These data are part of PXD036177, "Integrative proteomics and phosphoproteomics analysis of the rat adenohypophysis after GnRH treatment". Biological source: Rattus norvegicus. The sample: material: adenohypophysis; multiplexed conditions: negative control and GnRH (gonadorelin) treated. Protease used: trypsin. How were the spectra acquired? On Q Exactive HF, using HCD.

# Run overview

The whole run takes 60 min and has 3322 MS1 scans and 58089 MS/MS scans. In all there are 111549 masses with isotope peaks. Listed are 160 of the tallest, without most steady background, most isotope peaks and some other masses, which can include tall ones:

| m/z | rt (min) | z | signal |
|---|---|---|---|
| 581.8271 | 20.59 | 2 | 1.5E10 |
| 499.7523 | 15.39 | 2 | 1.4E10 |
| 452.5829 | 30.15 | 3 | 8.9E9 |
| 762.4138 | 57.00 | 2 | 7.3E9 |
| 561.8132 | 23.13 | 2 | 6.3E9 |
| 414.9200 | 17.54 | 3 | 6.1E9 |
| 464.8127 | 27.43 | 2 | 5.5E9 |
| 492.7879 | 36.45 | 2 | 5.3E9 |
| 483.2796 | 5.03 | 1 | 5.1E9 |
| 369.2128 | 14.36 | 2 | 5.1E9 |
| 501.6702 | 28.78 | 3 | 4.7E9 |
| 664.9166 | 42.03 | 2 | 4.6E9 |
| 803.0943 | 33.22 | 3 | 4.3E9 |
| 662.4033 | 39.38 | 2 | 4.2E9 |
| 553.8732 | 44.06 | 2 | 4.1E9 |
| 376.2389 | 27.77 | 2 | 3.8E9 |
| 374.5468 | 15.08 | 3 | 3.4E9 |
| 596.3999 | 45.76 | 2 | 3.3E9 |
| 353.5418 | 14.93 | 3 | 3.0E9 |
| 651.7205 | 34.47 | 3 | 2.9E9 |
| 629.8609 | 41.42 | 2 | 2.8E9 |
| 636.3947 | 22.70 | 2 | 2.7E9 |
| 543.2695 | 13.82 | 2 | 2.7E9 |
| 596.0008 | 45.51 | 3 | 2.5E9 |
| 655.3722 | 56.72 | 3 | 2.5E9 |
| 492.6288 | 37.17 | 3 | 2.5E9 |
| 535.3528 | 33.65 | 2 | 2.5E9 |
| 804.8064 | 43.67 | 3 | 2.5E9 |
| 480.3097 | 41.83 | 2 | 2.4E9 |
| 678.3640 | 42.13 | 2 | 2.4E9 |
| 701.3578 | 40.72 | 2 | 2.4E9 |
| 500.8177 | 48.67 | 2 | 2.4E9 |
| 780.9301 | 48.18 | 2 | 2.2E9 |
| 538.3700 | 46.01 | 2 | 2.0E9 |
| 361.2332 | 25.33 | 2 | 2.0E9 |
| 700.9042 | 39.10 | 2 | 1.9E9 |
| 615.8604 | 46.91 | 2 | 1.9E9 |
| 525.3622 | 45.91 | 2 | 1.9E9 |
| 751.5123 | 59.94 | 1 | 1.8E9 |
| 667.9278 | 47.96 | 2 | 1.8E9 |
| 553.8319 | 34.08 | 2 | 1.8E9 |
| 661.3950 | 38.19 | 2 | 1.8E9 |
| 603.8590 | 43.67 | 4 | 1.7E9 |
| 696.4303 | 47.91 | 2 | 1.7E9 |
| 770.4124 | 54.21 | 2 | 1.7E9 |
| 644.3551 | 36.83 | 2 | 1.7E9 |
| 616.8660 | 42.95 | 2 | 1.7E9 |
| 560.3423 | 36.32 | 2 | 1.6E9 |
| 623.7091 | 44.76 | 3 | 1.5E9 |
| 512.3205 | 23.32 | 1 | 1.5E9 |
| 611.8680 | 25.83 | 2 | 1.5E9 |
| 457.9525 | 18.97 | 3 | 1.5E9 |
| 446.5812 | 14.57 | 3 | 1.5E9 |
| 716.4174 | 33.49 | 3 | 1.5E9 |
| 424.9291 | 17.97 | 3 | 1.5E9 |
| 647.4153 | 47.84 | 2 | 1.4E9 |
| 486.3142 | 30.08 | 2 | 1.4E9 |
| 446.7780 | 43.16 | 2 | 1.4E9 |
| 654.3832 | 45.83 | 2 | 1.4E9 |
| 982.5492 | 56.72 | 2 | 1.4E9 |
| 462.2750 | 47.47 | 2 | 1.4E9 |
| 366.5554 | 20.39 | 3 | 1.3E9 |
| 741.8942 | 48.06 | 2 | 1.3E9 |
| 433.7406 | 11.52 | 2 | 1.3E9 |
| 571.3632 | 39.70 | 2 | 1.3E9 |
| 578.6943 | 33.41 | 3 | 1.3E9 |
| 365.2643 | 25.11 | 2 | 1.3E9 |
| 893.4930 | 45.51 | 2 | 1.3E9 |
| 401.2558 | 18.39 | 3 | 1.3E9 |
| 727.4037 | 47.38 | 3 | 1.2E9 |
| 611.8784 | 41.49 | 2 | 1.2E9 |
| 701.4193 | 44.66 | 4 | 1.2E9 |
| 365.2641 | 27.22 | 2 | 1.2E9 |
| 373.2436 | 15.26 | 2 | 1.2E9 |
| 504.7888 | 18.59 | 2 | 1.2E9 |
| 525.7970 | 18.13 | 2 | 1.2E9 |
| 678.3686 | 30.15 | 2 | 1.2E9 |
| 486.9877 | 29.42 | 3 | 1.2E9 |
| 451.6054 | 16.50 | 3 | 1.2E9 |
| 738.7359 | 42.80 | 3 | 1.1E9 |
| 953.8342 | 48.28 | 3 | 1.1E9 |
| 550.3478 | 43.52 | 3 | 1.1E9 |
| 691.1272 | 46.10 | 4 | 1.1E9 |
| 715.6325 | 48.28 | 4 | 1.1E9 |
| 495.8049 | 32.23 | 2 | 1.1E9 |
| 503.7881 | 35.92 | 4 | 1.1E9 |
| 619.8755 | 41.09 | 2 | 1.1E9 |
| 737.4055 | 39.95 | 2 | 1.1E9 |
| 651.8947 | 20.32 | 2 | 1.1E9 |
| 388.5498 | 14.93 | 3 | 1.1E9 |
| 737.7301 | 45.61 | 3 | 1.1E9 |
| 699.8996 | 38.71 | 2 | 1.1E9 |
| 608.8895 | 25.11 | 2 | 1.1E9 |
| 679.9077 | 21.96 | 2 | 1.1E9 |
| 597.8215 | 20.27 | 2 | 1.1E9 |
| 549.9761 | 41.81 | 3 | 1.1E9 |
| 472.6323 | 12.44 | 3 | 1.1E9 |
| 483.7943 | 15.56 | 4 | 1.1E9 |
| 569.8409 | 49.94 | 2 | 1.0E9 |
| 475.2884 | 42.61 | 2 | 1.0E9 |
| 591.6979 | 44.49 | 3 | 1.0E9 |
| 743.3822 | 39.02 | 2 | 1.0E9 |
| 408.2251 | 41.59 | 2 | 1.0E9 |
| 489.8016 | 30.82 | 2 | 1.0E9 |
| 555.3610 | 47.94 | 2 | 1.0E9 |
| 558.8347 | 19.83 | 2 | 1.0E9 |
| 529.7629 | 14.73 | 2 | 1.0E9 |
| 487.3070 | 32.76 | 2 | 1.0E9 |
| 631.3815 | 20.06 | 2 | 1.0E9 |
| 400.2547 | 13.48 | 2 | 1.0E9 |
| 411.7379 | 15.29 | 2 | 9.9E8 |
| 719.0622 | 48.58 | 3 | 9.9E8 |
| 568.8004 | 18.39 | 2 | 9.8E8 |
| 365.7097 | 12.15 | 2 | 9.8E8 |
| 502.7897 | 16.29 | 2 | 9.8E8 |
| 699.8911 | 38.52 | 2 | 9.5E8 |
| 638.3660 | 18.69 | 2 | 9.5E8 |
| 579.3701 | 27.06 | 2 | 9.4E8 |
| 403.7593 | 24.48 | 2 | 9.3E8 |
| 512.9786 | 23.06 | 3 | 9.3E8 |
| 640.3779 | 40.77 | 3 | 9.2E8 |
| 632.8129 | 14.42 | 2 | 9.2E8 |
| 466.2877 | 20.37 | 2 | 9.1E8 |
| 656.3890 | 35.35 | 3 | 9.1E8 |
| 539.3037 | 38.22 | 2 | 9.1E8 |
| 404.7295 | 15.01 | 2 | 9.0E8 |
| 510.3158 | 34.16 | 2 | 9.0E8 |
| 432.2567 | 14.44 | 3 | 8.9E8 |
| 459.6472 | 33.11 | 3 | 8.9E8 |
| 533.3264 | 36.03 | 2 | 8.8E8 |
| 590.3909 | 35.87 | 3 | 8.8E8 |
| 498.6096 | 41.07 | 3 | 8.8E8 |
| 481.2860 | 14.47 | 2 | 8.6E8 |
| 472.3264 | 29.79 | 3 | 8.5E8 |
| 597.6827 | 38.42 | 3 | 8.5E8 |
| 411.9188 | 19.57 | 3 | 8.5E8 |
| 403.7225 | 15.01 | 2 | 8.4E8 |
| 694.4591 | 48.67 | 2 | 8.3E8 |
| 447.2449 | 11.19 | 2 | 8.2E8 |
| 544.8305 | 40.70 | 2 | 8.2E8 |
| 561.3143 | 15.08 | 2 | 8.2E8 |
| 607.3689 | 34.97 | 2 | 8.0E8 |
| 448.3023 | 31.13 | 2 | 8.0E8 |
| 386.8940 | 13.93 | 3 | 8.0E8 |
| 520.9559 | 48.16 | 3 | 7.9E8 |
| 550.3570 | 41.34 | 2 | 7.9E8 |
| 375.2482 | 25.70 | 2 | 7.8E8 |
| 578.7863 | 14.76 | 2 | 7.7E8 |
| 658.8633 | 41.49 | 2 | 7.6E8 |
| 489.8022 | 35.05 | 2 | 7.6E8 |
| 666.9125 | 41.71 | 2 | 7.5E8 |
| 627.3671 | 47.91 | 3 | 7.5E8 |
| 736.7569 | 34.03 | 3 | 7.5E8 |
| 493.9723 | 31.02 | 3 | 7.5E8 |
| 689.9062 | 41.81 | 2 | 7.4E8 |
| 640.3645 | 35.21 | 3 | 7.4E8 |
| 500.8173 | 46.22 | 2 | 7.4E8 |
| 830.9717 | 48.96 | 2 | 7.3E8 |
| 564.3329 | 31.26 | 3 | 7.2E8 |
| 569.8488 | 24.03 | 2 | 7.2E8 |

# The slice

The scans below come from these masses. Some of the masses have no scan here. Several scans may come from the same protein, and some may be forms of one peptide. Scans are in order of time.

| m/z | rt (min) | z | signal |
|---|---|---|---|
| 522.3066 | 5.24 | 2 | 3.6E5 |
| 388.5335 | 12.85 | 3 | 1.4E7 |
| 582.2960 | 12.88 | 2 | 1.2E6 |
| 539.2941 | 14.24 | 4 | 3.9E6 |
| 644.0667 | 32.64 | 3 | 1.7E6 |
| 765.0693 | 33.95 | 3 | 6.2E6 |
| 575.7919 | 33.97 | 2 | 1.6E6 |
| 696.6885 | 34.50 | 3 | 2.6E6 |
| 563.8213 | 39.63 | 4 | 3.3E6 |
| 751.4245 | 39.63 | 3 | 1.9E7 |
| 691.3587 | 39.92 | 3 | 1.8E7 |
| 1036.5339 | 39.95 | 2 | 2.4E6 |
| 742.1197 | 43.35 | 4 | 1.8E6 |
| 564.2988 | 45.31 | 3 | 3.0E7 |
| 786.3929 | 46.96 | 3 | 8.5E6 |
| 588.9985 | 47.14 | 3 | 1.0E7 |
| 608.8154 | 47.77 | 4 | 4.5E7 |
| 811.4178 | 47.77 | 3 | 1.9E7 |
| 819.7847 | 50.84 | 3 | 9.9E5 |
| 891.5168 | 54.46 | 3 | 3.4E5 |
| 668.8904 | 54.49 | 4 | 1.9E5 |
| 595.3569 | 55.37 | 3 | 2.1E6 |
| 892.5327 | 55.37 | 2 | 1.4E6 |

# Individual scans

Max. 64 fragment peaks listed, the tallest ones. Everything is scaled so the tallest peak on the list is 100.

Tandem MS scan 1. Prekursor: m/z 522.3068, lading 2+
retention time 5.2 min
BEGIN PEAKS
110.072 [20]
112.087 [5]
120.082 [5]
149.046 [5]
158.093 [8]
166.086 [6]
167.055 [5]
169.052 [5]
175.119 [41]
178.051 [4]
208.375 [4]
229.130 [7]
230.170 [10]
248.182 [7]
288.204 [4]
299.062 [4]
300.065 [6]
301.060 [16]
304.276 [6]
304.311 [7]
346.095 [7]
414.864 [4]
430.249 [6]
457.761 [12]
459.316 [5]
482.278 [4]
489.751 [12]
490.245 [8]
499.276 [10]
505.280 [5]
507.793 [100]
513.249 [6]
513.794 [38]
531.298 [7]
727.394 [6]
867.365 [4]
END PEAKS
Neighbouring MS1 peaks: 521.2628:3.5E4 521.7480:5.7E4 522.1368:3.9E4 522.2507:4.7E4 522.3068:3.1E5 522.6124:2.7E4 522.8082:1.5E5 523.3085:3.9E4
Leading candidate: no peptide assigned

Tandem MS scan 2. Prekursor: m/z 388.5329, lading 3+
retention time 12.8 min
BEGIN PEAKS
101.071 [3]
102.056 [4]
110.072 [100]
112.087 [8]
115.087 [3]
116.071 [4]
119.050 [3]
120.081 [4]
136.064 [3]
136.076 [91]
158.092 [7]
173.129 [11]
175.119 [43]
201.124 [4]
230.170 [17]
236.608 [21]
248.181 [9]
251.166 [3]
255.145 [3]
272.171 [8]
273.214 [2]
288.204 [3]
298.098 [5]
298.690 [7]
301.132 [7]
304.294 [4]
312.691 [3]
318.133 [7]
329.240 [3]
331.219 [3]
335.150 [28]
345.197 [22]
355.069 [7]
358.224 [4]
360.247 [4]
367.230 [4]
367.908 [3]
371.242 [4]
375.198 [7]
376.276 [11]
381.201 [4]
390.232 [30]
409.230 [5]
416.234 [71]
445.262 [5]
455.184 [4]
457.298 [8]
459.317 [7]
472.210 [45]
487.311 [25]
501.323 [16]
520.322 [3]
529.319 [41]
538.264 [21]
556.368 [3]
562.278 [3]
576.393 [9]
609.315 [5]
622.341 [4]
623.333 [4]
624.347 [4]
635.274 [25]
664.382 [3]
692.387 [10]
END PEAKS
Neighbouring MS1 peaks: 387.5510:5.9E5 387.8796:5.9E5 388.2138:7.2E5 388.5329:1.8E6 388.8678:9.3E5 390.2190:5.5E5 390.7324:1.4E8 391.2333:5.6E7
Leading candidate: (tmt)-DAIYHC(cam)R
Conf.: 0.99
Source protein: Anaphase-promoting complex subunit 1 (Anapc1, A6HQ36)
Identified fragments: y1 at 175.119, y2 at 335.150, y3 at 472.210, y3++ at 236.608, y4 at 635.274, b1 at 345.197, b2 at 416.234, b3 at 529.319, b4 at 692.387, y1-NH3 at 158.092, y3-NH3 at 455.184, a3 at 501.323, int. HC(cam) at 298.098, int. YH at 301.132, imm. H at 110.072, imm. R-NH3 at 112.087, imm. Y at 136.076, cleaved tag at 230.170

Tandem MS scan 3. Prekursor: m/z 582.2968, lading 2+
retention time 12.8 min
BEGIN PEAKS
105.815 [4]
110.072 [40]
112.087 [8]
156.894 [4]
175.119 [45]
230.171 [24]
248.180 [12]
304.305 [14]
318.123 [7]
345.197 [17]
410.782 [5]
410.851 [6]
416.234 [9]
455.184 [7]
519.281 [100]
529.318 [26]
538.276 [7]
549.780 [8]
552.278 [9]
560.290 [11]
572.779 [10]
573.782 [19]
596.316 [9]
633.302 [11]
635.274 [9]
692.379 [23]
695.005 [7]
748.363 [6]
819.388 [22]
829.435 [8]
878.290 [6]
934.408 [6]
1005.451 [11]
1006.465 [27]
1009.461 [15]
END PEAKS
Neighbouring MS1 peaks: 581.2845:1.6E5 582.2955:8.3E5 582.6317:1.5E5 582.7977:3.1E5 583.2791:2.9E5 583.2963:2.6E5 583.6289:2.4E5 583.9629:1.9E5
Same neutral mass as scan 2, in a different charge state and at about the same time. Recurring here: scan 2's b1, b2, b3, b4, y1 and y4.
Leading candidate: (tmt)-DAIYHC(cam)R
Conf.: 0.99
Source protein: Anaphase-promoting complex subunit 1 (Anapc1, A6HQ36)
Identified fragments: y1 at 175.119, y4 at 635.274, y5 at 748.363, y6 at 819.388, b1 at 345.197, b2 at 416.234, b3 at 529.318, b4 at 692.379, b5 at 829.435, y2-NH3 at 318.123, y3-NH3 at 455.184, parent-NH3++ at 573.782, imm. H at 110.072, imm. R-NH3 at 112.087, cleaved tag at 230.171

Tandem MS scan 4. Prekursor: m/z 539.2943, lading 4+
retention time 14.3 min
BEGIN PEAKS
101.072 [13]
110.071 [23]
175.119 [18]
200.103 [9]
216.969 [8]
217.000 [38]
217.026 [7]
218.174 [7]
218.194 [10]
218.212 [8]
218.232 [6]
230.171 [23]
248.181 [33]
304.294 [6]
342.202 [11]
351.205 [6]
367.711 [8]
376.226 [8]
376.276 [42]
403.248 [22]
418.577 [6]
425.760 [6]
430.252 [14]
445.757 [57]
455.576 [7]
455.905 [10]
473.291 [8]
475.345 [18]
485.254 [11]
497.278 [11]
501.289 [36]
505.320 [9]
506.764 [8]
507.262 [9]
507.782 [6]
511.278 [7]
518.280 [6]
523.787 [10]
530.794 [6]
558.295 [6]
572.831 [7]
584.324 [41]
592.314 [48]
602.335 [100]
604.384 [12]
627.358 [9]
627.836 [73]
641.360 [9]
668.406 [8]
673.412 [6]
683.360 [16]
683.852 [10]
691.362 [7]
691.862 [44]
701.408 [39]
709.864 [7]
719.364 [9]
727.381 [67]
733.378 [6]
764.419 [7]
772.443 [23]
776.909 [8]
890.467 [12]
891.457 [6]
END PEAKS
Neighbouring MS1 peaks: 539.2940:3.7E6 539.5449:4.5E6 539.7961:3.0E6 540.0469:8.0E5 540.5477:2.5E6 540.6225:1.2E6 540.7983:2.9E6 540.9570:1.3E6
Leading candidate: (tmt)-EAATVAQAHRPC(cam)QEK(tmt)
Conf.: 0.99
Source protein: Interleukin-1 receptor-associated kinase 4 (Irak4, A0A8I6G1H3)
Identified fragments: y1 at 376.276, y2 at 505.320, y5 at 890.467, y6++ at 523.787, y7++ at 592.314, y8++ at 627.836, y9++ at 691.862, y10++ at 727.381, y10+++ at 485.254, y11++ at 776.909, y11+++ at 518.280, b2 at 430.252, b3 at 501.289, b4 at 602.335, b5 at 701.408, b6 at 772.443, y9-NH3++ at 683.360, b4-H2O at 584.324, a3 at 473.291, a5 at 673.412, int. AQ at 200.103, imm. Q at 101.072, imm. H at 110.071, cleaved tag at 230.171

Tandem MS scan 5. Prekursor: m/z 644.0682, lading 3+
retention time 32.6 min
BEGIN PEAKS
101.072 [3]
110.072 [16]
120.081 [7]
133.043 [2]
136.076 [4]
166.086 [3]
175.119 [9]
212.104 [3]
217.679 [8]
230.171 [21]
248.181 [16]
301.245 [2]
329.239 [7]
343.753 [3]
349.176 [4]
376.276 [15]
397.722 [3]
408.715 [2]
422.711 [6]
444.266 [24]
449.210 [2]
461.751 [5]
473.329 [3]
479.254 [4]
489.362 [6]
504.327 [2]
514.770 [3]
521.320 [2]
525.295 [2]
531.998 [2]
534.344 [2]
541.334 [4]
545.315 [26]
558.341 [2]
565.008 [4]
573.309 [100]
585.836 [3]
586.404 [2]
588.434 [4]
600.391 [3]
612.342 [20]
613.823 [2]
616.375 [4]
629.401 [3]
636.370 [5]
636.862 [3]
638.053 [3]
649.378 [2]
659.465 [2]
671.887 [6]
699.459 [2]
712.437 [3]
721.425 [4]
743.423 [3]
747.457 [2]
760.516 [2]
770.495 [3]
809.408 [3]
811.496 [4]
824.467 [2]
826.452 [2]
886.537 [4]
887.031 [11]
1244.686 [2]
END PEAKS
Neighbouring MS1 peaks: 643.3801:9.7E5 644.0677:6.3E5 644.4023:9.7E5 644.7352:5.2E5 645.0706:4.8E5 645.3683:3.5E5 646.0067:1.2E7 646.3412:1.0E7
Leading candidate: (tmt)-VK(tmt)PEEETAVLK(tmt)
Conf.: 0.99
Source protein: Anaphase-promoting complex subunit 1 (Anapc1, A6HQ36)
Identified fragments: y1 at 376.276, y2 at 489.362, y3 at 588.434, y4 at 659.465, y5 at 760.516, y9 at 1244.686, b1 at 329.239, b2++ at 343.753, b5++ at 521.320, b6++ at 585.836, b7++ at 636.370, b8++ at 671.887, b9++ at 721.425, a1 at 301.245, parent-H2O+++ at 638.053, cleaved tag at 230.171

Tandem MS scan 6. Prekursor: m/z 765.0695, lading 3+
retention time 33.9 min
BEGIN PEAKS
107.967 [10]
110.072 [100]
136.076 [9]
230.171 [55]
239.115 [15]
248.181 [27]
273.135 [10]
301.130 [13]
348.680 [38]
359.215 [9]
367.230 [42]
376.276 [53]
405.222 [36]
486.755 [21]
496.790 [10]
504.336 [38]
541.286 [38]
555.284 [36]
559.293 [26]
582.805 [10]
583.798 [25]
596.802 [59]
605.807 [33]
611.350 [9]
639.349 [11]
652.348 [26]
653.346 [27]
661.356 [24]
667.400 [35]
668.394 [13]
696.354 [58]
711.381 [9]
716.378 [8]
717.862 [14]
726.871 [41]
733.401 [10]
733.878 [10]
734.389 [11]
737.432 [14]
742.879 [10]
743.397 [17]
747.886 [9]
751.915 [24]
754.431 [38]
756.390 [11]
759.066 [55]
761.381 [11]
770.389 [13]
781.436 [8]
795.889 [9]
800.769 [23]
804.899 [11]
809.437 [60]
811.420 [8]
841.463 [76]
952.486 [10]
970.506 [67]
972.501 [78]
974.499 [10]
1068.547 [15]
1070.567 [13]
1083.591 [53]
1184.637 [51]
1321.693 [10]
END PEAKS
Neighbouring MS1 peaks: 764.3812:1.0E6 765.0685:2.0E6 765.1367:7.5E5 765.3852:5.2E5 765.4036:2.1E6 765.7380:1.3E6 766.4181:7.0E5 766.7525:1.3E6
Leading candidate: (tmt)-EAEHLYHTLESSYQK(tmt)
Conf.: 0.99
Source protein: CLIP-associating protein 1 (Clasp1, A6K7W0)
Identified fragments: y1 at 376.276, y2 at 504.336, y3 at 667.400, y4 at 754.431, y5 at 841.463, y6 at 970.506, y7 at 1083.591, y8 at 1184.637, y9 at 1321.693, y9++ at 661.356, y10++ at 742.879, b1 at 359.215, b3 at 559.293, b4 at 696.354, b4++ at 348.680, b5 at 809.437, b5++ at 405.222, b6 at 972.501, b6++ at 486.755, b7++ at 555.284, b8++ at 605.807, b10++ at 726.871, b11++ at 770.389, y9-H2O++ at 652.348, y10-H2O++ at 733.878, b3-H2O at 541.286, b8-H2O++ at 596.802, b9-H2O++ at 653.346, b10-H2O++ at 717.862, b11-H2O++ at 761.381, b12-H2O++ at 804.899, a5 at 781.436, parent-H2O+++ at 759.066, int. HT at 239.115, int. YH-CO at 273.135, int. YH at 301.130, imm. H at 110.072, imm. Y at 136.076, cleaved tag at 230.171

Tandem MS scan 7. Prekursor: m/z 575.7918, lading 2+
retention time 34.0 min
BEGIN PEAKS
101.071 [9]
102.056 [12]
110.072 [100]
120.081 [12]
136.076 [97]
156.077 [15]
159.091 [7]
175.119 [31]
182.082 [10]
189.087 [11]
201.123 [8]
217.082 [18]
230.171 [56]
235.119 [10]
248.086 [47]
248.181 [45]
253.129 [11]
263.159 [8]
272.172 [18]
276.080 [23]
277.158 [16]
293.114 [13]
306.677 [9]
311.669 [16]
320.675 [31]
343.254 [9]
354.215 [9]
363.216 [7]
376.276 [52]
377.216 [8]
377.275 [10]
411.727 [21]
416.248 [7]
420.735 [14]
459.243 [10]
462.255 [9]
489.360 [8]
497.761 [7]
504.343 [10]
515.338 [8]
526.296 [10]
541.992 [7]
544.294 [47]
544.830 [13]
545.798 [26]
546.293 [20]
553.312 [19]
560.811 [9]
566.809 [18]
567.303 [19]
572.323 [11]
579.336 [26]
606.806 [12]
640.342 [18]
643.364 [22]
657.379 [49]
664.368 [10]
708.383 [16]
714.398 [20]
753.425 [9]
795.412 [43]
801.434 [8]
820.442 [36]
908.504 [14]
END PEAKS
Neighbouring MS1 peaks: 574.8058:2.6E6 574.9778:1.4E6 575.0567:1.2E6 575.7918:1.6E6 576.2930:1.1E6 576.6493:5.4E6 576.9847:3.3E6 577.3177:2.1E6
Leading candidate: (tmt)-WHSLSEY
Conf.: 0.95
Source protein: Synaptotagmin-11 (Syt11, O08835)
Identified fragments: y1 at 182.082, b1 at 416.248, b2 at 553.312, b3 at 640.342, b4 at 753.425, b4++ at 377.216, b5++ at 420.735, y2-H2O at 293.114, b5-H2O++ at 411.727, imm. E at 102.056, imm. H at 110.072, imm. Y at 136.076, imm. W at 159.091, cleaved tag at 230.171
Another precursor seems to contribute: (tmt)-QADLYISEGLHPR/3 at m/z 576.65, with y1 at 175.119, y2 at 272.172, b3 at 544.294, y5 at 579.336, b4 at 657.379, y6 at 708.383, y7 at 795.412, b5 at 820.442

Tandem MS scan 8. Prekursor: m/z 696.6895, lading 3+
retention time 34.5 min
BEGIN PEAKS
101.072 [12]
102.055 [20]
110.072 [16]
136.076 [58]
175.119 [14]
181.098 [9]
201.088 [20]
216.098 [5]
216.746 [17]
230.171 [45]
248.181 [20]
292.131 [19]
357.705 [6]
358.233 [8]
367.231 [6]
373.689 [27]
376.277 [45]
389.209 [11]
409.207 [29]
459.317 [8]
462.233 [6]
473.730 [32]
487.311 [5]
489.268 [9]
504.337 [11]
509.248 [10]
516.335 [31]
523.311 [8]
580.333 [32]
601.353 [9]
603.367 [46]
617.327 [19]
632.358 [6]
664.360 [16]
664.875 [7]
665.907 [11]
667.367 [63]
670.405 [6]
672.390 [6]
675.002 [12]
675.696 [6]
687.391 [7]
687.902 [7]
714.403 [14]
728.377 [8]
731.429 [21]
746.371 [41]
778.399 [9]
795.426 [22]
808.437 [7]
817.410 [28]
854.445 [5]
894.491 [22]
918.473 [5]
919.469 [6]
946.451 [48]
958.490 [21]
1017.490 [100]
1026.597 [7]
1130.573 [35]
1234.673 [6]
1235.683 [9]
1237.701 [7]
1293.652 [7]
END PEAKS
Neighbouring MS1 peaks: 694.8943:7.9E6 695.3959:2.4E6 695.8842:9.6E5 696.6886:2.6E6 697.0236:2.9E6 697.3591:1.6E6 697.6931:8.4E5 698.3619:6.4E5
Leading candidate: (tmt)-QMQEAEAIYQSGM(ox)K(tmt)
Conf.: 0.99
Source protein: Protein sel-1 homolog 1 (Sel1l, Q80Z70)
Identified fragments: y1 at 376.277, y2 at 523.311, y3 at 580.333, y4 at 667.367, y5 at 795.426, y6 at 958.490, b1 at 358.233, b2 at 489.268, b3 at 617.327, b4 at 746.371, b5 at 817.410, b6 at 946.451, b7 at 1017.490, b8 at 1130.573, y2-CH4SO at 459.317, y3-CH4SO at 516.335, y4-CH4SO at 603.367, y5-CH4SO at 731.429, y5-NH3 at 778.399, y5-H2O++ at 389.209, y6-CH4SO at 894.491, int. EA at 201.088, int. QS at 216.098, int. YQ at 292.131, imm. Q at 101.072, imm. E at 102.055, imm. Y at 136.076, cleaved tag at 230.171

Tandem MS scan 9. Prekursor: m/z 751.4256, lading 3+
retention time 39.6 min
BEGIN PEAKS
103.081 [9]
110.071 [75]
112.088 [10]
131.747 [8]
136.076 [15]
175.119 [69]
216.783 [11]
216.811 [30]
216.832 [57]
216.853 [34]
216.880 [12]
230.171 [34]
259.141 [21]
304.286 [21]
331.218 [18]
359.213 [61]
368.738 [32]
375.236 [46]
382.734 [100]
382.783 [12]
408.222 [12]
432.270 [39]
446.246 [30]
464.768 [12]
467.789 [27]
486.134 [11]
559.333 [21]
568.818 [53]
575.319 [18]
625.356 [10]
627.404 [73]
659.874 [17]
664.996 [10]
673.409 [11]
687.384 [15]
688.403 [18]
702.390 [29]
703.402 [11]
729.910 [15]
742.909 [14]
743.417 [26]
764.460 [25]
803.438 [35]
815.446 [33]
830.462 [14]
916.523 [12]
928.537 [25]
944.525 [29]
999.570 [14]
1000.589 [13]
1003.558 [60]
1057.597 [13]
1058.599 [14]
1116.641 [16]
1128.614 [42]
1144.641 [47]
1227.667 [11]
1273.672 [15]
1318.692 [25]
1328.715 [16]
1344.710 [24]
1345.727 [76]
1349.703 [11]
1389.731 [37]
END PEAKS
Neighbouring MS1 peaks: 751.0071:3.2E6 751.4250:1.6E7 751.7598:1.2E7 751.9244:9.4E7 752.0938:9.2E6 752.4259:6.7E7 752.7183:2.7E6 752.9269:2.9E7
Leading candidate: (tmt)-LVANHVASDISLTGGSVVQR
Conf.: 0.99
Source protein: Protein sel-1 homolog 1 (Sel1l, Q80Z70)
Identified fragments: y1 at 175.119, y7 at 702.390, y8 at 803.438, y9 at 916.523, y10 at 1003.558, y11 at 1116.641, y13 at 1318.692, y14 at 1389.731, b4 at 627.404, b5 at 764.460, b5++ at 382.734, b6++ at 432.270, b7++ at 467.789, b9++ at 568.818, b10++ at 625.356, b11-H2O++ at 659.874, imm. H at 110.071, imm. R-NH3 at 112.088, cleaved tag at 230.171
Another precursor seems to contribute: (tmt)-ESLQQLAEVTR/2 at m/z 751.92, with y3 at 375.236, b2 at 446.246, b3 at 559.333, y5 at 575.319, b4 at 687.384, y6 at 688.403, b5 at 815.446, b6 at 928.537, b7 at 999.570, y9 at 1057.597, b8 at 1128.614, y10 at 1144.641

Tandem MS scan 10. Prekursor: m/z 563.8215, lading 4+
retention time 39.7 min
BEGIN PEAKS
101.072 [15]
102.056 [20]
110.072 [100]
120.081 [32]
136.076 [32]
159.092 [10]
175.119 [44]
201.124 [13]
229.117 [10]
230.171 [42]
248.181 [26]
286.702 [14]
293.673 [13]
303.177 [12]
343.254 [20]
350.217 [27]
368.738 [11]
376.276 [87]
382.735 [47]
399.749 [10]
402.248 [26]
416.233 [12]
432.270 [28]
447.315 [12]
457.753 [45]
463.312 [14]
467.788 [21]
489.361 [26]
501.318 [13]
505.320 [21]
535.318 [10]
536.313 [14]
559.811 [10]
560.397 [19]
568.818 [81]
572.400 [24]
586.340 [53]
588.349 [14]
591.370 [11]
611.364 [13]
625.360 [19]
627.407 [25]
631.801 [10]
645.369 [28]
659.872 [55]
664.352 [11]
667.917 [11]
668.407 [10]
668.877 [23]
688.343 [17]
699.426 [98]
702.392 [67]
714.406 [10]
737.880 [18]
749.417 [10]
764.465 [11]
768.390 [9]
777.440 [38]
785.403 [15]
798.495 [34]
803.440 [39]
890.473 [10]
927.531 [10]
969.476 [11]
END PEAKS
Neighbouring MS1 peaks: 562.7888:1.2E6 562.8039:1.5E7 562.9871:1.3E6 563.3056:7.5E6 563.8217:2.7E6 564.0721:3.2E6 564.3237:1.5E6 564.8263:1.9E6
The same neutral mass as scan 9, at another charge and at about the same time. Shared peaks include that scan's b5++, b6++, b7++, b9++, b10++, y1, y7 and y8.
Leading candidate: (tmt)-LVANHVASDISLTGGSVVQR
Conf.: 0.99
Source protein: Protein sel-1 homolog 1 (Sel1l, Q80Z70)
Identified fragments: y1 at 175.119, y2 at 303.177, y3 at 402.248, y4 at 501.318, y5 at 588.349, y6 at 645.369, y7 at 702.392, y8 at 803.440, b1 at 343.254, b4 at 627.407, b5 at 764.465, b5++ at 382.735, b6++ at 432.270, b7++ at 467.788, b9++ at 568.818, b10++ at 625.360, b11++ at 668.877, b9-H2O++ at 559.811, b11-H2O++ at 659.872, int. IS at 201.124, int. DI at 229.117, imm. Q at 101.072, imm. H at 110.072, cleaved tag at 230.171

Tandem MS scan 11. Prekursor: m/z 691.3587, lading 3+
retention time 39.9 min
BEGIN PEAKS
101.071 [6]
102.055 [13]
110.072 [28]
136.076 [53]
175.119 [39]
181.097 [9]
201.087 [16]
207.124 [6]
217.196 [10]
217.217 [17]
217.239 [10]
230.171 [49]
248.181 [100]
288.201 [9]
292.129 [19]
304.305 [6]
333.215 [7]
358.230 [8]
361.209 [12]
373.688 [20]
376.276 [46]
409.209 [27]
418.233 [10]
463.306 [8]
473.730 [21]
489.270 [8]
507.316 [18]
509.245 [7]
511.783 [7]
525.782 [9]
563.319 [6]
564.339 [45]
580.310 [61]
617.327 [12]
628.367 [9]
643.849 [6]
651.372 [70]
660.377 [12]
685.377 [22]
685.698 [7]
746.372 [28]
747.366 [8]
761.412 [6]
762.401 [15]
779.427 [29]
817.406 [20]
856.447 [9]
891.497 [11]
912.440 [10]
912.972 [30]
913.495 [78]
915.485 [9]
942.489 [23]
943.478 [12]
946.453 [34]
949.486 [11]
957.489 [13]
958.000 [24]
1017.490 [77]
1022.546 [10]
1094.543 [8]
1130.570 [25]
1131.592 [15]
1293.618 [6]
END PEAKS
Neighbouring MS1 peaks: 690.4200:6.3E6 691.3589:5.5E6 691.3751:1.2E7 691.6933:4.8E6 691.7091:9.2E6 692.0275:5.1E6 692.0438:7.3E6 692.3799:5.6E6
Against scan 8, this peptide measures about 15.99 Da lighter. The peaks in common include scan 8's b2, b3, b4, b5, b6, b7, b8 and y1. Moved by the same mass: scan 8's y2 to 507.316, y3 to 564.339, y4 to 651.372, y5 to 779.427, y6 to 942.489.
Leading candidate: (tmt)-QMQEAEAIYQSGMK(tmt)
Conf.: 0.99
Source protein: Protein sel-1 homolog 1 (Sel1l, Q80Z70)
Identified fragments: y1 at 376.276, y2 at 507.316, y3 at 564.339, y4 at 651.372, y5 at 779.427, y6 at 942.489, b1 at 358.230, b2 at 489.270, b3 at 617.327, b4 at 746.372, b5 at 817.406, b6 at 946.453, b7 at 1017.490, b8 at 1130.570, b9 at 1293.618, y5-H2O at 761.412, y5-NH3 at 762.401, imm. Q at 101.071, imm. E at 102.055, imm. Y at 136.076, cleaved tag at 230.171

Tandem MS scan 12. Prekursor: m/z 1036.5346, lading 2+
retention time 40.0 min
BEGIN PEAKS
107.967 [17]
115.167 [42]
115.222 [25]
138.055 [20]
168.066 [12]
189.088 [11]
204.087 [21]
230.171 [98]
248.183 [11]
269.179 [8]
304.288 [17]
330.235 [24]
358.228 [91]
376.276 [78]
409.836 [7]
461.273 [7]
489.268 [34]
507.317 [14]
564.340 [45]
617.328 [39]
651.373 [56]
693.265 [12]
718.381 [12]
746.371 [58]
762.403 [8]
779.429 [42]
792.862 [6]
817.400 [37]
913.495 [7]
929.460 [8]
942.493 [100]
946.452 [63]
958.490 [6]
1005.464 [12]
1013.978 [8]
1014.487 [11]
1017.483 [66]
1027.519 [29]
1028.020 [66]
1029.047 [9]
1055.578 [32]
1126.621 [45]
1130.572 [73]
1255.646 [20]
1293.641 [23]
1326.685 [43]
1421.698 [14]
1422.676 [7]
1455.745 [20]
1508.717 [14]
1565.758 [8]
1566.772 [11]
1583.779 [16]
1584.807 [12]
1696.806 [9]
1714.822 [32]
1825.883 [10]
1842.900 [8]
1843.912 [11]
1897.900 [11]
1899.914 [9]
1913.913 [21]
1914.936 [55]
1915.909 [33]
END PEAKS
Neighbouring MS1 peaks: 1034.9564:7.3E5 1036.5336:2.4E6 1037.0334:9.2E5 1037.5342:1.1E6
The same neutral mass as scan 11, at another charge and at about the same time. The peaks in common include that scan's b8, b9, y1, y2, y3, y4, y5 and y6.
Leading candidate: (tmt)-QMQEAEAIYQSGMK(tmt)
Conf.: 0.99
Source protein: Protein sel-1 homolog 1 (Sel1l, Q80Z70)
Identified fragments: y1 at 376.276, y2 at 507.317, y3 at 564.340, y4 at 651.373, y5 at 779.429, y6 at 942.493, y7 at 1055.578, y8 at 1126.621, y9 at 1255.646, y10 at 1326.685, y11 at 1455.745, y12 at 1583.779, y13 at 1714.822, b1 at 358.228, b2 at 489.268, b3 at 617.328, b4 at 746.371, b5 at 817.400, b6 at 946.452, b7 at 1017.483, b8 at 1130.572, b9 at 1293.641, b10 at 1421.698, b11 at 1508.717, b12 at 1565.758, b13 at 1696.806, y5-NH3 at 762.403, y12-NH3 at 1566.772, a1 at 330.235, a2 at 461.273, a4 at 718.381, parent-H2O++ at 1027.519, parent-NH3++ at 1028.020, cleaved tag at 230.171

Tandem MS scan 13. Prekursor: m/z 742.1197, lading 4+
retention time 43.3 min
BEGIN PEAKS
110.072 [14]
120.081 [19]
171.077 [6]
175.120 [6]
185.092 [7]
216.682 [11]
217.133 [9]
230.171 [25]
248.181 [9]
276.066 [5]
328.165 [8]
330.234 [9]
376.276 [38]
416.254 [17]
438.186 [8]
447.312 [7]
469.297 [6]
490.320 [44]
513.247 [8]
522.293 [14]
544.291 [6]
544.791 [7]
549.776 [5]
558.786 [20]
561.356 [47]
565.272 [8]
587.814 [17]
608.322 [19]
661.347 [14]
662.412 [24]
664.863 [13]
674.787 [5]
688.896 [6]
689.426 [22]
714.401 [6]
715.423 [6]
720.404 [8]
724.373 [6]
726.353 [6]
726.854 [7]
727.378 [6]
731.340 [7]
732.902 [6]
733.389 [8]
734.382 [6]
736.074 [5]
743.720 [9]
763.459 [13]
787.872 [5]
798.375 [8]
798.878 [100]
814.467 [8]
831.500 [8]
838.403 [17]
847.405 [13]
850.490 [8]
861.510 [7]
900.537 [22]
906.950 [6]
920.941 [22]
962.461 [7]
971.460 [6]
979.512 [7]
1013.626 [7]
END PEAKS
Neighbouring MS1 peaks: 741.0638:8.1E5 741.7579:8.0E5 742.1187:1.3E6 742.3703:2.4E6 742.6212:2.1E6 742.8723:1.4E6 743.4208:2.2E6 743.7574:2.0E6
Leading candidate: (tmt)-EK(tmt)DPDMFC(cam)DPFTSSSTTANK(tmt)
Conf.: 0.99
Source protein: Epidermal growth factor receptor pathway substrate 15 (Eps15, A0A8I5YC99)
Identified fragments: y1 at 376.276, y2 at 490.320, y3 at 561.356, y4 at 662.412, y5 at 763.459, y6 at 850.490, b3 at 831.500, b3++ at 416.254, b5++ at 522.293, b6++ at 587.814, b7++ at 661.347, b9++ at 798.878, b10++ at 847.405, b11++ at 920.941, b12++ at 971.460, b3-NH3 at 814.467, b10-H2O++ at 838.403, b12-H2O++ at 962.461, int. C(cam)D at 276.066, imm. F at 120.081, cleaved tag at 230.171

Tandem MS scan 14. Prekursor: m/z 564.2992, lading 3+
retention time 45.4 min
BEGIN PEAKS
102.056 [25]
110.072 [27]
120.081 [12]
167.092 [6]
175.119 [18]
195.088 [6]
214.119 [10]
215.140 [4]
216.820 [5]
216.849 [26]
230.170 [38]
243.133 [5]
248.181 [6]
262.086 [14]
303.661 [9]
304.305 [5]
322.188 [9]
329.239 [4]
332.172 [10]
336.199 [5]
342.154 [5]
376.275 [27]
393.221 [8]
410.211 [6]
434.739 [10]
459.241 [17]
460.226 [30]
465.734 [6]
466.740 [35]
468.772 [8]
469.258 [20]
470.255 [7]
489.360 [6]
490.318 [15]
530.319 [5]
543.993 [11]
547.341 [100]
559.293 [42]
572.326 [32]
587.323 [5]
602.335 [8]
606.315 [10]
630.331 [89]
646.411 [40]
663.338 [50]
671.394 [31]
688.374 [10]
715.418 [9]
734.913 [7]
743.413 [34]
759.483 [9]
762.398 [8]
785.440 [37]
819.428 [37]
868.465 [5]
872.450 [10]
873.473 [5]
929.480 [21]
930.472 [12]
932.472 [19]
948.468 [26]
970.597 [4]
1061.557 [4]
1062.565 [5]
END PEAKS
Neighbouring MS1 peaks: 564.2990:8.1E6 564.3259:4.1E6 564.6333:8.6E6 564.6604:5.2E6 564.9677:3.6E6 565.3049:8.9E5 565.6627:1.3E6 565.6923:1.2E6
Leading candidate: (tmt)-DDVALEGVGHFFR
Conf.: 0.99
Source protein: Ferritin light chain 1 (Ftl1, P02793)
Identified fragments: y1 at 175.119, y2 at 322.188, y3 at 469.258, y4 at 606.315, y4++ at 303.661, y5 at 663.338, y5++ at 332.172, y6 at 762.398, y7 at 819.428, y8 at 948.468, y9 at 1061.557, b2 at 460.226, b3 at 559.293, b4 at 630.331, b5 at 743.413, b6 at 872.450, b7 at 929.480, y8-H2O++ at 465.734, a4 at 602.335, a5 at 715.418, int. GH-CO at 167.092, int. GH at 195.088, int. GVG at 214.119, int. LE-CO at 215.140, int. LE at 243.133, int. GHF at 342.154, imm. E at 102.056, imm. H at 110.072, imm. F at 120.081, cleaved tag at 230.170, y9 isotope at 1062.565
Another precursor seems to contribute: (tmt)-NDIVNM(ox)LVGNK(tmt)/3 at m/z 564.33, with y1 at 376.275, b2 at 459.241, y2 at 490.318, y3 at 547.341, b3 at 572.326, y4 at 646.411, b4 at 671.394, b5 at 785.440, b6 at 932.472

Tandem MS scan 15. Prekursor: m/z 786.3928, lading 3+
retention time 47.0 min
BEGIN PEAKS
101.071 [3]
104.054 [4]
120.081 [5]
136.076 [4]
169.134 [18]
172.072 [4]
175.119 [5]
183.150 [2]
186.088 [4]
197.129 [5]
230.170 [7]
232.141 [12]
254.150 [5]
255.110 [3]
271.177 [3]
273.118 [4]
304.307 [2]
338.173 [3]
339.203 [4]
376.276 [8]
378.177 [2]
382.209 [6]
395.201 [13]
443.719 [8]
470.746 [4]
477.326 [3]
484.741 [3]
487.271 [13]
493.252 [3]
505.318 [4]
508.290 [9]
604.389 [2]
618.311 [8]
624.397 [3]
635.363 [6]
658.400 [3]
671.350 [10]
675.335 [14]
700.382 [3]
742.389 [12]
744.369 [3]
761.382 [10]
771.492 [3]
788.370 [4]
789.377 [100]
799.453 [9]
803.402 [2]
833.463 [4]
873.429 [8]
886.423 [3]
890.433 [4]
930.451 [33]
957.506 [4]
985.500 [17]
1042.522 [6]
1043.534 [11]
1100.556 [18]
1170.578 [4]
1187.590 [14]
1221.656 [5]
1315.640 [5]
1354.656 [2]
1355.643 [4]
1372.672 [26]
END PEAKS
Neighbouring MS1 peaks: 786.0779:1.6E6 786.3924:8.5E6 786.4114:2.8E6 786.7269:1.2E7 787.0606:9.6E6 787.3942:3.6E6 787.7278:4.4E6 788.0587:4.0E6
Leading candidate: (tmt)-AADMGNPVGQSGLGMAYLYGR
Conf.: 0.99
Source protein: Protein sel-1 homolog 1 (Sel1l, Q80Z70)
Identified fragments: y1 at 175.119, y2 at 232.141, y3 at 395.201, y4 at 508.290, y5 at 671.350, y6 at 742.389, y7 at 873.429, y8 at 930.451, y9 at 1043.534, y10 at 1100.556, y11 at 1187.590, y12 at 1315.640, y13 at 1372.672, b3 at 487.271, b4 at 618.311, b5 at 675.335, b6 at 789.377, b7 at 886.423, b8 at 985.500, b9 at 1042.522, b10 at 1170.578, y3-NH3 at 378.177, y13-H2O at 1354.656, y13-NH3 at 1355.643, a6 at 761.382, a8 at 957.506, int. PV-CO at 169.134, int. GN at 172.072, int. GQ at 186.088, int. PV at 197.129, int. PVG at 254.150, int. GQS-H2O at 255.110, int. GQS at 273.118, int. PVGQ at 382.209, imm. Q at 101.071, imm. M at 104.054, imm. Y at 136.076, cleaved tag at 230.170

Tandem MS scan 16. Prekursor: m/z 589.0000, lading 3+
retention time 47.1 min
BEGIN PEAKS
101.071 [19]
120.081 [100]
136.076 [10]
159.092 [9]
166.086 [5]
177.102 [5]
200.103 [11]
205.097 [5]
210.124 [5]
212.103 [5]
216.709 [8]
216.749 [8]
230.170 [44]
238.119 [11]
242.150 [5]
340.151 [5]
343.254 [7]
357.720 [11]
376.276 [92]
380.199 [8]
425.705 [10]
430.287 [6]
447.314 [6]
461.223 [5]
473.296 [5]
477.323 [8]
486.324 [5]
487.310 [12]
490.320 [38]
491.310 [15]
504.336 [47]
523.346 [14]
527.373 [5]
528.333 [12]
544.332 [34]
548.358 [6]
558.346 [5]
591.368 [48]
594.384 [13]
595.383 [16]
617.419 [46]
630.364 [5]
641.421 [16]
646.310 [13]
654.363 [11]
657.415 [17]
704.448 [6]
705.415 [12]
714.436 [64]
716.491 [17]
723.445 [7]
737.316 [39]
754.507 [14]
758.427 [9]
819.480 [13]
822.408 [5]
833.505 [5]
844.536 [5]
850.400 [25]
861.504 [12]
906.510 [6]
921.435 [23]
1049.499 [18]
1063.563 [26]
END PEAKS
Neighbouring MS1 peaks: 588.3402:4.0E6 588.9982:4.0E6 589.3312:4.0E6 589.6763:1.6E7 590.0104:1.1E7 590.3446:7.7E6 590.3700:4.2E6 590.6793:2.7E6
Leading candidate: (tmt)-MESC(cam)LAQVLQK(tmt)
Conf.: 0.99
Source protein: CLIP-associating protein 1 (Clasp1, A6K7W0)
Identified fragments: y1 at 376.276, y2 at 504.336, y3 at 617.419, y4 at 716.491, y5 at 844.536, b4 at 737.316, b5 at 850.400, b6 at 921.435, b7 at 1049.499, y2-H2O at 486.324, y2-NH3 at 487.310, a5 at 822.408, imm. Q at 101.071, cleaved tag at 230.170

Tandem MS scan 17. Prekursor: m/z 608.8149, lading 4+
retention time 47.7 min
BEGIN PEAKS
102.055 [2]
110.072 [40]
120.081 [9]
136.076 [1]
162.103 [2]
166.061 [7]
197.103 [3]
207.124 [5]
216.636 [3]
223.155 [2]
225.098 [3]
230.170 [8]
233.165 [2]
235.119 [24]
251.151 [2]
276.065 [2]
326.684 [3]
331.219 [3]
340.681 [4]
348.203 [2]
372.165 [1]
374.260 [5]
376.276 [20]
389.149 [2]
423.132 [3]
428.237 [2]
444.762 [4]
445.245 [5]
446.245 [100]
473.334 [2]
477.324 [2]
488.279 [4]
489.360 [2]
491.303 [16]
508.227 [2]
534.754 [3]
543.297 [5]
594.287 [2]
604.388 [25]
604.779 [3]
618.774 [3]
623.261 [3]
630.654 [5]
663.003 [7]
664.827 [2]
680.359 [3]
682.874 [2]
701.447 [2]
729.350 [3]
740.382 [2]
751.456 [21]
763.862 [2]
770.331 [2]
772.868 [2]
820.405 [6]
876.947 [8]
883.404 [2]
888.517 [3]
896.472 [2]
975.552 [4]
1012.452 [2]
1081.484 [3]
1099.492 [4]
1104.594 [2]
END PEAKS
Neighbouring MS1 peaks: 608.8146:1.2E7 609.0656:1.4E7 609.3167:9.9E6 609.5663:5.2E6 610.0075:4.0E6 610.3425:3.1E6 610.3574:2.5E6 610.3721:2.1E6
Leading candidate: (tmt)-TDPHLC(cam)DFLESHFLDK(tmt)
Conf.: 0.99
Source protein: Ferritin light chain 1 (Ftl1, P02793) (or a close relative)
Identified fragments: y1 at 376.276, y2 at 491.303, y3 at 604.388, y4 at 751.456, y5 at 888.517, y5++ at 444.762, y6 at 975.552, y6++ at 488.279, y7 at 1104.594, y9++ at 682.874, y10++ at 740.382, y11++ at 820.405, y12++ at 876.947, y13+++ at 630.654, y14+++ at 663.003, b1 at 331.219, b2 at 446.245, b3 at 543.297, b4 at 680.359, b4++ at 340.681, b7++ at 534.754, b9++ at 664.827, b10++ at 729.350, b11++ at 772.868, b2-H2O at 428.237, b11-H2O++ at 763.862, int. SH-CO at 197.103, int. PH-CO at 207.124, int. HL-CO at 223.155, int. SH at 225.098, int. PH at 235.119, int. HL at 251.151, int. C(cam)D at 276.065, int. PHL at 348.203, int. SHF at 372.165, int. LC(cam)D at 389.149, int. C(cam)DF at 423.132, int. PHLC(cam)D at 623.261, int. PHLC(cam)DF at 770.331, imm. E at 102.055, imm. H at 110.072, imm. F at 120.081, cleaved tag at 230.170

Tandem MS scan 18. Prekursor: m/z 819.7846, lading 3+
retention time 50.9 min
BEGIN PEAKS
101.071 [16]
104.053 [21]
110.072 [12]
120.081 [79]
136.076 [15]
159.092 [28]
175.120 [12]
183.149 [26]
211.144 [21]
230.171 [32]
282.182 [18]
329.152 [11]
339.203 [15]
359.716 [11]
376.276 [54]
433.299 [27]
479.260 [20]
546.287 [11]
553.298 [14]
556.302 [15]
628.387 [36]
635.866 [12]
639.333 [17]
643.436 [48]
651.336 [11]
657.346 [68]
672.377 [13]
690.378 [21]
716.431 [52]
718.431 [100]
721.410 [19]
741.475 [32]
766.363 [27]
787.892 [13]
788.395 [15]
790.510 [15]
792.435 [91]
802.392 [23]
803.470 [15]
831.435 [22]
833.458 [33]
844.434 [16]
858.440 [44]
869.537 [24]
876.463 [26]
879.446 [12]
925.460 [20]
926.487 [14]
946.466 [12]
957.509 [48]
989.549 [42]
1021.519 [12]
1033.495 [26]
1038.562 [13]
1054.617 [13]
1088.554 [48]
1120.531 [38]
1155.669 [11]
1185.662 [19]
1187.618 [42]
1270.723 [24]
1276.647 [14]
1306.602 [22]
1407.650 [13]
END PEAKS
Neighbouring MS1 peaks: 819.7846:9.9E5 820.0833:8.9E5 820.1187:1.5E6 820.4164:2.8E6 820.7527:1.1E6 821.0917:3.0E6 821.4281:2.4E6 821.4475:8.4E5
Leading candidate: (tmt)-DDVIGEVMVPLAGVDPSTGK(tmt)
Conf.: 0.99
Source protein: Synaptotagmin-11 (Syt11, O08835)
Identified fragments: y1 at 376.276, y2 at 433.299, y5 at 718.431, y5++ at 359.716, y6 at 833.458, y8 at 989.549, y11 at 1270.723, y11++ at 635.866, b4 at 672.377, b6 at 858.440, b7 at 957.509, b8 at 1088.554, b9 at 1187.618, y10-H2O at 1155.669, int. PLA at 282.182, int. PLAG at 339.203, int. PLAGVD at 553.298, imm. M at 104.053, cleaved tag at 230.171
Another precursor seems to contribute: (tmt)-ATDFFGGIFM(ox)NNTTDVEM(ox)AAIDC(cam)DK(tmt)/4 at m/z 819.14, with y3 at 651.336, y4 at 766.363, y5 at 879.446, b7 at 925.460, y7 at 1021.519

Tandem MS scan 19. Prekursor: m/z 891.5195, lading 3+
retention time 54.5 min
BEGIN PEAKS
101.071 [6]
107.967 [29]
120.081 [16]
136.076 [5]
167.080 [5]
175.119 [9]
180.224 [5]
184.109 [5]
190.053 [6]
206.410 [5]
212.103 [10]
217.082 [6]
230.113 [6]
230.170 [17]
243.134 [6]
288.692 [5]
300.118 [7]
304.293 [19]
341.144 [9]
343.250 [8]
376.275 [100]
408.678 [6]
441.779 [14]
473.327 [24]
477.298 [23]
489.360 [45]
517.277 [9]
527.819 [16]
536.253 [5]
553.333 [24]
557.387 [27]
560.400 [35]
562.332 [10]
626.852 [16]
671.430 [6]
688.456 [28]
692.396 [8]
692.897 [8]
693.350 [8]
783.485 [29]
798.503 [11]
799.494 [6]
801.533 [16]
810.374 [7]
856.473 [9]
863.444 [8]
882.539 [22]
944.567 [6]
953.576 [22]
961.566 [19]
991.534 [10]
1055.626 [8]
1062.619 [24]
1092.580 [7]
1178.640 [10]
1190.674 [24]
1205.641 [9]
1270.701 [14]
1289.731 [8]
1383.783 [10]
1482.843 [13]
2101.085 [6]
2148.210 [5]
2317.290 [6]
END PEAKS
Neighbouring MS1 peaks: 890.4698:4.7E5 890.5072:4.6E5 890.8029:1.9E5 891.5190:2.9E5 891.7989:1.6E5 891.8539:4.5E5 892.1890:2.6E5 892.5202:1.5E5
Leading candidate: (tmt)-ITIPEVATSELVQTC(cam)LQAIK(tmt)
Conf.: 0.99
Source protein: Anaphase-promoting complex subunit 1 (Anapc1, A6HQ36)
Identified fragments: y1 at 376.275, y2 at 489.360, y3 at 560.400, y4 at 688.456, y5 at 801.533, y6 at 961.566, y7 at 1062.619, y8 at 1190.674, y9 at 1289.731, b1 at 343.250, b3 at 557.387, b5 at 783.485, b6 at 882.539, b7 at 953.576, b10 at 1270.701, b11 at 1383.783, b12 at 1482.843, y4-NH3 at 671.430, int. QT-H2O at 212.103, int. SE at 217.082, int. QT at 230.113, int. EL at 243.134, imm. Q at 101.071, cleaved tag at 230.170

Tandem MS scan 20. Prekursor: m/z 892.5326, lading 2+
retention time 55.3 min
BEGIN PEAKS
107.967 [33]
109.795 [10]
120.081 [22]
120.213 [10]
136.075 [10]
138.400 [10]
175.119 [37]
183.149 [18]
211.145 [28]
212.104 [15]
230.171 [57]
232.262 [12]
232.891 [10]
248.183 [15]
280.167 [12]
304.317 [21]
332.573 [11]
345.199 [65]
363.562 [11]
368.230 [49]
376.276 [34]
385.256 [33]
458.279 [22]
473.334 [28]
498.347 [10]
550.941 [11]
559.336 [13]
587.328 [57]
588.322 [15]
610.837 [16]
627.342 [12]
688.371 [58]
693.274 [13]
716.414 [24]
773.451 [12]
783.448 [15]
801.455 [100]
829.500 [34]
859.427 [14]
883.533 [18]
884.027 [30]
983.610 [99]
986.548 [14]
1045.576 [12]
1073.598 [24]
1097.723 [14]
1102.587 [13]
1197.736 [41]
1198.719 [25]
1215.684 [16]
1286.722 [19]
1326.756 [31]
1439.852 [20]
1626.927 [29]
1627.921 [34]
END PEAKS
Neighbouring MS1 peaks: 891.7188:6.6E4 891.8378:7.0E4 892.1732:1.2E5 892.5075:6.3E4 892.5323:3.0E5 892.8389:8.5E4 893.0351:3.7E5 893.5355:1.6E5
Leading candidate: (tmt)-DLETLPFGIALPIR
Conf.: 0.99
Source protein: Anaphase-promoting complex subunit 1 (Anapc1, A6HQ36)
Identified fragments: y1 at 175.119, y3 at 385.256, y4 at 498.347, y9 at 983.610, y11 at 1197.736, y12 at 1326.756, y13 at 1439.852, b1 at 345.199, b2 at 458.279, b3 at 587.328, b4 at 688.371, b5 at 801.455, b7 at 1045.576, b8 at 1102.587, b9 at 1215.684, b10 at 1286.722, y3-NH3 at 368.230, b5-H2O at 783.448, a3 at 559.336, parent-H2O++ at 883.533, parent-NH3++ at 884.027, int. LP-CO at 183.149, int. LP at 211.145, imm. F at 120.081, cleaved tag at 230.171

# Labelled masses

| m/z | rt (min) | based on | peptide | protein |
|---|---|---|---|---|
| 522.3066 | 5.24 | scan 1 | not assigned | - |
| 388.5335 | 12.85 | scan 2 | (tmt)-DAIYHC(cam)R | Anapc1 |
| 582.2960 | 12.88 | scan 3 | (tmt)-DAIYHC(cam)R | Anapc1 |
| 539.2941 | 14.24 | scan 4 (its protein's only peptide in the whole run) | (tmt)-EAATVAQAHRPC(cam)QEK(tmt) | Irak4 (rests on one peptide) |
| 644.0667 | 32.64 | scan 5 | (tmt)-VK(tmt)PEEETAVLK(tmt) | Anapc1 |
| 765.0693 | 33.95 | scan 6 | (tmt)-EAEHLYHTLESSYQK(tmt) | Clasp1 |
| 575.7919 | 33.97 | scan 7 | (tmt)-WHSLSEY | Syt11 |
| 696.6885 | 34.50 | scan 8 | (tmt)-QMQEAEAIYQSGM(ox)K(tmt) | Sel1l |
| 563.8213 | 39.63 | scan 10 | (tmt)-LVANHVASDISLTGGSVVQR | Sel1l |
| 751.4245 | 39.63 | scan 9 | (tmt)-LVANHVASDISLTGGSVVQR | Sel1l |
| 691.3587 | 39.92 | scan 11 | (tmt)-QMQEAEAIYQSGMK(tmt) | Sel1l |
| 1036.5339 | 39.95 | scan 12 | (tmt)-QMQEAEAIYQSGMK(tmt) | Sel1l |
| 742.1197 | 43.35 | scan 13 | (tmt)-EK(tmt)DPDMFC(cam)DPFTSSSTTANK(tmt) | Eps15 |
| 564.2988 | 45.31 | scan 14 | (tmt)-DDVALEGVGHFFR | Ftl1 |
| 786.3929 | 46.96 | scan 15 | (tmt)-AADMGNPVGQSGLGMAYLYGR | Sel1l |
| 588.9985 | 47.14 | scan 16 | (tmt)-MESC(cam)LAQVLQK(tmt) | Clasp1 |
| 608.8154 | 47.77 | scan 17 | (tmt)-TDPHLC(cam)DFLESHFLDK(tmt) | Ftl1 (or a close relative) |
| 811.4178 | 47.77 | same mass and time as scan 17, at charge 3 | (tmt)-TDPHLC(cam)DFLESHFLDK(tmt) | Ftl1 (or a close relative) |
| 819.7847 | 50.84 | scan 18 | (tmt)-DDVIGEVMVPLAGVDPSTGK(tmt) | Syt11 |
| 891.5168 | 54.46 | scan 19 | (tmt)-ITIPEVATSELVQTC(cam)LQAIK(tmt) | Anapc1 |
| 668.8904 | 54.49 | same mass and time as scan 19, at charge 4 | (tmt)-ITIPEVATSELVQTC(cam)LQAIK(tmt) | Anapc1 |
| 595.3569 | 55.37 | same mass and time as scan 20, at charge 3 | (tmt)-DLETLPFGIALPIR | Anapc1 |
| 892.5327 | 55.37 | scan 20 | (tmt)-DLETLPFGIALPIR | Anapc1 |

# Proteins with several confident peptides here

- Scans 2, 3, 5, 19 and 20: 4 peptides of Anaphase-promoting complex subunit 1 (Anapc1, A6HQ36). These scans cover residues 274-284, 607-626 and 943-963 of its 1944 residues.
- Scans 6 and 16: 2 peptides of CLIP-associating protein 1 (Clasp1, A6K7W0). These scans cover residues 5-15 and 520-534 of its 1512 residues.
- Scans 7 and 18: 2 peptides of Synaptotagmin-11 (Syt11, O08835). These scans cover residues 254-273 and 424-430 of its 430 residues.
- Scans 8, 9, 10, 11, 12 and 15: 3 peptides of Protein sel-1 homolog 1 (Sel1l, Q80Z70). These scans cover residues 179-192, 320-339 and 441-461 of its 794 residues.
- Scans 14 and 17: 2 peptides of Ferritin light chain 1 (Ftl1, P02793). These scans cover residues 41-53 and 122-137 of its 183 residues. 1 of the peptides could also come from a close relative.